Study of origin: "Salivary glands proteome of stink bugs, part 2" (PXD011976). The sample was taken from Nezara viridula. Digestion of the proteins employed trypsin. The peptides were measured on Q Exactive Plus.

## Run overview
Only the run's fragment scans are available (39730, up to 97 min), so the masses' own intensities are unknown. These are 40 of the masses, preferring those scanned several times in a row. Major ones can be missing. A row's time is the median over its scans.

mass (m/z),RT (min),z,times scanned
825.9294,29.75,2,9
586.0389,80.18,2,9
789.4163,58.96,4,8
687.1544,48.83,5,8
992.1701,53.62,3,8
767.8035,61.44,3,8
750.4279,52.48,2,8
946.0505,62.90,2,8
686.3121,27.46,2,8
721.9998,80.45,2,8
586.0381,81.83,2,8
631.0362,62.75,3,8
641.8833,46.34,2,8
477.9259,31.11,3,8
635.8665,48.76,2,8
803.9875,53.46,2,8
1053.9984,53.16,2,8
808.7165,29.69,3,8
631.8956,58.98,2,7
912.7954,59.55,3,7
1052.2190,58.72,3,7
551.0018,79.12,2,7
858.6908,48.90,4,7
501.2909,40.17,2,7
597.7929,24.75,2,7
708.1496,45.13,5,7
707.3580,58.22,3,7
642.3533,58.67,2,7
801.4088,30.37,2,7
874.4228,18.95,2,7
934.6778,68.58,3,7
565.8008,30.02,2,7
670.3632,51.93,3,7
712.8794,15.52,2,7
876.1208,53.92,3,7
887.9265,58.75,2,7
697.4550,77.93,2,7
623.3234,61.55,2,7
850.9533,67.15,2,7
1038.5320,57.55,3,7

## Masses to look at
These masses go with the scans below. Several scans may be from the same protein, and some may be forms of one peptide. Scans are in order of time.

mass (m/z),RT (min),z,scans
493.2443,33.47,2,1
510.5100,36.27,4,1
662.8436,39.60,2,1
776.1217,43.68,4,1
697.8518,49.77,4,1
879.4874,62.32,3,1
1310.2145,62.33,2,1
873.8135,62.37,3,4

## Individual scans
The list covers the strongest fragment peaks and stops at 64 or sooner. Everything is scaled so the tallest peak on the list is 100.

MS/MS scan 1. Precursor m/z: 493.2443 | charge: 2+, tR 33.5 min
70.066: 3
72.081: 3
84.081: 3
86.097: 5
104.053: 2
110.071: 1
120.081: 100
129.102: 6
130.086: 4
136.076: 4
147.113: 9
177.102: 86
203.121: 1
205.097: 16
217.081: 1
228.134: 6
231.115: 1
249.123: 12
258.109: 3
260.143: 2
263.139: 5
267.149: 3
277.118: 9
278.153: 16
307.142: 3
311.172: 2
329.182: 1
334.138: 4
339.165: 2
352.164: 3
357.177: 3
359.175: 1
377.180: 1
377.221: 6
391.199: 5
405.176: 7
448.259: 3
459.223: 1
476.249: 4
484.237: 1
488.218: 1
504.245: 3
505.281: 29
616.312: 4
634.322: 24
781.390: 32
Candidates, best first:
1. GFFEGAVMK: 0.99
Fragment assignments: 120.081: Imm-F; 177.102: a2; 781.390: y7; 505.281: y5; 634.322: y6; 278.153: y2; 205.097: b2; 249.123: internal FE-CO; 147.113: y1; 277.118: internal FE; 405.176: internal FEGA; 228.134: internal GAV; 377.221: y3; 129.102: y1-H2O; 391.199: y7²⁺; 616.312: y6-H2O; 130.086: y1-NH3; 334.138: internal FEG; 72.081: Imm-V; 357.177: internal EGAV; 84.081: Imm-K-NH3; 258.109: internal EGA; 352.164: b3; 448.259: y4; 104.053: Imm-M; 260.143: y2-H2O; 359.175: internal GAVM; 484.237: p-H2O²⁺; 203.121: internal VM-CO; 231.115: internal VM

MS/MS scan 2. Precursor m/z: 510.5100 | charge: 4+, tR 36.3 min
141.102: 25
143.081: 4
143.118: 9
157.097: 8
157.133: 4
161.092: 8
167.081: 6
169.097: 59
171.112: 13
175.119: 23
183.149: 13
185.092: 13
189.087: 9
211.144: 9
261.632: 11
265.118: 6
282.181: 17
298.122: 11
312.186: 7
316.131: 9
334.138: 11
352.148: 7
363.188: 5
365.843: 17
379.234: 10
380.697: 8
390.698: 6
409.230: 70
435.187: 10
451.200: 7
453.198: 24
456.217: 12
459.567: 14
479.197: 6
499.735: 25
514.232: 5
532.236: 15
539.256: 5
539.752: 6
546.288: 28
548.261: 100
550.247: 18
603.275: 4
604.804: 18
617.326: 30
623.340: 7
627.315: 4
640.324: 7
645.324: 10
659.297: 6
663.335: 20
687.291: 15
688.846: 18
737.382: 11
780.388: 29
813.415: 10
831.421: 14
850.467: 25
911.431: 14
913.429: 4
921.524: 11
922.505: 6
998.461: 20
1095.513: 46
Candidates, best first:
1. TSYTPLPALPSMYAHPHR: 0.99
Fragment assignments: 548.261: y9²⁺; 409.230: y3; 169.097: internal PA; 1095.513: y9; 617.326: y5; 780.388: y6; 546.288: y4; 499.735: y8²⁺; 141.102: internal PA-CO; 453.198: b4; 175.119: y1; 663.335: b6; 998.461: y8; 604.804: y10²⁺; 550.247: b5; 688.846: y12²⁺; 282.181: internal LPA; 365.843: y9³⁺; 532.236: b5-H2O; 687.291: internal PSMYAH; 831.421: b8; 459.567: y12³⁺; 911.431: y7; 185.092: internal PS; 183.149: internal PL-CO; 456.217: y7²⁺; 298.122: internal PSM-H2O; 334.138: b3-H2O; 813.415: b8-H2O; 645.324: b6-H2O; 435.187: b4-H2O; 379.234: internal PLPA; 316.131: internal PSM; 189.087: b2; 211.144: internal PL; 157.097: internal PS-CO; 161.092: a2; 352.148: b3; 640.324: y11²⁺; 539.752: y9-NH3²⁺; 167.081: internal PS-H2O; 390.698: y6²⁺; 479.197: internal PSMY; 265.118: internal YT; 539.256: y9-H2O²⁺
Likely co-fragmented peptide: VALNFLSEK [z=2] - 171.112: b2; 363.188: y3; 623.340: y5; 737.382: y6; 850.467: y7

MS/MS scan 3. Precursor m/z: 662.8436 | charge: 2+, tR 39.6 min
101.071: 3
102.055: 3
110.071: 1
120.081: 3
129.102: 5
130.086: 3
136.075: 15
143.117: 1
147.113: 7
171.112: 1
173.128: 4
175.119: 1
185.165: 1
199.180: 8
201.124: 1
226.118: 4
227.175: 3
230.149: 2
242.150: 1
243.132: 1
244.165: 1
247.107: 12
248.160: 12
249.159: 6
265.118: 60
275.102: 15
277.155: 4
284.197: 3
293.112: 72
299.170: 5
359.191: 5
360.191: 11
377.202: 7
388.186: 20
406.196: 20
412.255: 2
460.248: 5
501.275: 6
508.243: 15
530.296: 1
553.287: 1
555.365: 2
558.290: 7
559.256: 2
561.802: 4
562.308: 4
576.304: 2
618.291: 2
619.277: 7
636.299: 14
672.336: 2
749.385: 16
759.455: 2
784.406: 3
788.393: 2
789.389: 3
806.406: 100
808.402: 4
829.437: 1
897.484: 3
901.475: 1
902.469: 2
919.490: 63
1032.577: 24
Candidates, best first:
1. EYILGLQMETK: 0.99
Fragment assignments: 806.406: y7; 293.112: b2; 919.490: y8; 265.118: a2; 1032.577: y9; 388.186: b3-H2O; 406.196: b3; 749.385: y6; 275.102: b2-H2O; 136.075: Imm-Y; 508.243: y4; 636.299: y5; 248.160: y2; 199.180: internal IL-CO; 147.113: y1; 558.290: b5-H2O; 619.277: y5-NH3; 377.202: y3; 249.159: internal YI-CO; 359.191: y3-H2O; 460.248: y8²⁺; 299.170: internal GLQ; 129.102: y1-H2O; 277.155: internal YI; 227.175: internal IL; 101.071: Imm-Q; 102.055: a1; 284.197: internal ILG; 130.086: y1-NH3; 230.149: y2-H2O; 618.291: y5-H2O; 902.469: y8-NH3; 576.304: b5; 412.255: internal LGLQ; 788.393: y7-H2O; 171.112: internal LG; 143.117: internal LG-CO; 242.150: internal LQ; 901.475: y8-H2O

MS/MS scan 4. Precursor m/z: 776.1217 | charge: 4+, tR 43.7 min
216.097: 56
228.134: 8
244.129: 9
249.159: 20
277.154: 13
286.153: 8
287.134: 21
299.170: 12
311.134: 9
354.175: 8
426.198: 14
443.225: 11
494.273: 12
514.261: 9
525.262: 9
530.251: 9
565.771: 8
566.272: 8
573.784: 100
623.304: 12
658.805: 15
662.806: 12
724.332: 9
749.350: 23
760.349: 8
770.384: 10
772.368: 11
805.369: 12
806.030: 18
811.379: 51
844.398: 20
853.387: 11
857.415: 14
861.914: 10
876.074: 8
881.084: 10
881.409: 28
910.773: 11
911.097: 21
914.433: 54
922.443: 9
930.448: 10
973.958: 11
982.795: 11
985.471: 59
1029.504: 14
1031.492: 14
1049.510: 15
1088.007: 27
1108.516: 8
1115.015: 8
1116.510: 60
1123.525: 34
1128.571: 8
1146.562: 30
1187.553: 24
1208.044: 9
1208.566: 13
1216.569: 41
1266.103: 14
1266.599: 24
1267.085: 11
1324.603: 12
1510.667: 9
Candidates, best first:
1. GVSQAQVWANNSHLVADHAMAGSFETAFR: 0.99
Fragment assignments: 1116.510: y10; 985.471: y9; 216.097: internal SQ; 914.433: y8; 811.379: y22³⁺; 1216.569: y22²⁺; 1123.525: y21²⁺; 1088.007: y20²⁺; 1266.599: y23²⁺ iso1; 1187.553: y11; 749.350: y21³⁺; 287.134: internal SQA; 844.398: y23³⁺; 857.415: y7; 1266.103: y23²⁺; 426.198: b5-NH3; 494.273: y4; 623.304: y5; 299.170: internal AQV; 1324.603: y12; 662.806: y12²⁺; 805.369: y15²⁺; 910.773: y25³⁺; 973.958: y18²⁺; 443.225: b5; 930.448: y17²⁺; 770.384: y6; 861.914: y16²⁺; 1208.044: y22-NH3²⁺; 1510.667: y14; 244.129: b3; 286.153: internal VW; 354.175: b4-H2O; 228.134: internal QV; 1115.015: y21-NH3²⁺

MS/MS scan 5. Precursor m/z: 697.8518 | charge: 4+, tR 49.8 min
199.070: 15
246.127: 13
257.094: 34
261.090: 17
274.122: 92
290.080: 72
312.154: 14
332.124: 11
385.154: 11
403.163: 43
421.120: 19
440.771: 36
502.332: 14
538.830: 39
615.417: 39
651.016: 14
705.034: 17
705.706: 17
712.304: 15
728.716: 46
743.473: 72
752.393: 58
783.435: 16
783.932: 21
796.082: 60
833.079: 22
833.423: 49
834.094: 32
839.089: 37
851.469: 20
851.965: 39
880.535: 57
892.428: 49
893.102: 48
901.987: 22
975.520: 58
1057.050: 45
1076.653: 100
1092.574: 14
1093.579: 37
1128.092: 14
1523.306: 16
Candidates, best first:
1. IC[+57.0215]EMAAYFTHC[+57.0215]SLQPVHQILTLR: 0.99
Fragment assignments: 1076.653: y9; 274.122: b2; 290.080: internal C[+57.0215]E; 743.473: y6; 796.082: y20³⁺; 975.520: y16²⁺; 752.393: y19³⁺; 880.535: y7; 892.428: y22³⁺; 728.716: y18³⁺; 1057.050: y17²⁺; 403.163: b3; 851.965: y14²⁺ iso1; 615.417: y5; 538.830: y9²⁺; 839.089: y21³⁺; 440.771: y7²⁺; 901.987: y15²⁺; 851.469: y14²⁺; 421.120: internal C[+57.0215]EM; 261.090: internal EM; 705.034: y17³⁺; 502.332: y4; 1092.574: y18²⁺; 1128.092: y19²⁺; 246.127: a2; 385.154: b3-H2O; 332.124: internal EMA

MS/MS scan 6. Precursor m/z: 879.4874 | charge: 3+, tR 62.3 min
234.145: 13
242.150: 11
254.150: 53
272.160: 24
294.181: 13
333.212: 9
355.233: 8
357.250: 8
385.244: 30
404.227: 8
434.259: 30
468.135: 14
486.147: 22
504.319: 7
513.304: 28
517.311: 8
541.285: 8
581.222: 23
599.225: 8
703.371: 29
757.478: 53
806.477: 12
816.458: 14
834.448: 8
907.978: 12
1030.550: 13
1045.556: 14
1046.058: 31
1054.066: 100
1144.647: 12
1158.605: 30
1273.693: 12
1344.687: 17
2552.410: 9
Candidates, best first:
1. ASLLQPPVPIM[+15.9949]QAESNWPLLTVSK as its M+1 isotope: 0.90
Fragment assignments: 757.478: y7; 254.150: b3-H2O; 385.244: b4; 434.259: y4; 513.304: b5; 272.160: b3; 294.181: internal PPV; 234.145: y2; 1273.693: y11; 806.477: b8; 1144.647: y10; 242.150: internal LQ; 333.212: y3; 357.250: a4; 355.233: internal LLQ; 504.319: internal PPVPI

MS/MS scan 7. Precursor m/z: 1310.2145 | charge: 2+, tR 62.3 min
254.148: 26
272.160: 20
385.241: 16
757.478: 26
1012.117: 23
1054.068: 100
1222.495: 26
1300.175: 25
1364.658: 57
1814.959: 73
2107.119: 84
Candidates, best first:
1. ASLLQPPVPIMQAESNWPLLTVSK: 0.60
2. something unlisted: 0.40
Fragment assignments: 1054.068: y19²⁺; 2107.119: y19; 757.478: y7; 254.148: b3-H2O; 272.160: b3; 385.241: b4

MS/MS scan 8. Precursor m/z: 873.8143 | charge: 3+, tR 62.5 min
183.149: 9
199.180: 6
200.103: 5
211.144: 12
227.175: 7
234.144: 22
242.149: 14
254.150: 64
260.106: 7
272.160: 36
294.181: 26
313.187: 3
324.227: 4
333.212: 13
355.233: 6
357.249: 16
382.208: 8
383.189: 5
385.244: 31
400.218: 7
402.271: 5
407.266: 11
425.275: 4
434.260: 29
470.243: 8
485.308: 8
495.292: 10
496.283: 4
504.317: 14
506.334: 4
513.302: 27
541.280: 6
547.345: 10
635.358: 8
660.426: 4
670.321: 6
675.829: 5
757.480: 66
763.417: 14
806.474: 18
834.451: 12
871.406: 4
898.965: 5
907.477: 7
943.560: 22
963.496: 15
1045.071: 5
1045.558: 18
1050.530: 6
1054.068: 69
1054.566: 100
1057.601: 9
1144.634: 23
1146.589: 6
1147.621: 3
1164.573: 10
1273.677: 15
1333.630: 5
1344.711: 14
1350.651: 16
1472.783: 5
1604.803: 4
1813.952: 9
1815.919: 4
Candidates, best first:
1. ASLLQPPVPIMQAESNWPLLTVSK: 0.99
Fragment assignments: 1054.566: y19²⁺ iso1; 1054.068: y19²⁺; 757.480: y7; 254.150: b3-H2O; 272.160: b3; 385.244: b4; 434.260: y4; 513.302: b5; 294.181: internal PPV; 1144.634: y10; 943.560: y8; 234.144: y2; 806.474: b8; 1045.558: y19-NH3²⁺; 357.249: a4; 1273.677: y11; 504.317: internal PPVPI; 1344.711: y12; 242.149: internal LQ; 333.212: y3; 211.144: internal PI; 407.266: internal PVPI; 547.345: y5; 495.292: b5-H2O; 1057.601: y9; 1813.952: y16; 183.149: internal PI-CO; 635.358: internal PPVPIM; 485.308: a5; 470.243: internal PIMQ; 907.477: y16²⁺; 260.106: internal MQ; 227.175: internal LL; 355.233: internal LLQ; 199.180: internal LL-CO; 670.321: internal PIMQAE; 541.280: internal PIMQA; 1472.783: y13; 898.965: y16-NH3²⁺; 200.103: internal QA; 324.227: internal PLL; 660.426: y6; 425.275: internal PLLT

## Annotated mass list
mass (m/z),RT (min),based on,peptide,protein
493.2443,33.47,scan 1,GFFEGAVMK,Coatomer subunit alpha (A0A9P0H3A2)
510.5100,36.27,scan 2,TSYTPLPALPSMYAHPHR,Coatomer subunit alpha (A0A9P0H3A2)
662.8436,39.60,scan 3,EYILGLQMETK,Coatomer subunit alpha (A0A9P0H3A2)
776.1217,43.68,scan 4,GVSQAQVWANNSHLVADHAMAGSFETAFR,Coatomer subunit alpha (A0A9P0H3A2)
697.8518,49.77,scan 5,IC[+57.0215]EMAAYFTHC[+57.0215]SLQPVHQILTLR,Coatomer subunit alpha (A0A9P0H3A2)
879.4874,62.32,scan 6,ASLLQPPVPIM[+15.9949]QAESNWPLLTVSK as its M+1 isotope,Coatomer subunit alpha (A0A9P0H3A2)
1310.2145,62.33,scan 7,ASLLQPPVPIMQAESNWPLLTVSK (uncertain),"Coatomer subunit alpha (A0A9P0H3A2), if the peptide is right"
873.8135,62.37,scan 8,ASLLQPPVPIMQAESNWPLLTVSK,Coatomer subunit alpha (A0A9P0H3A2)

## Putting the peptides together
- Scans 1, 2, 3, 4, 5, 6 and 8: 6 peptides of Coatomer subunit alpha (NEZAVI_LOCUS3146, A0A9P0H3A2). These scans cover residues 791-823, 900-928, 955-972, 1046-1056 and 1071-1093 of its 1211 residues. Scan 7 may belong here too.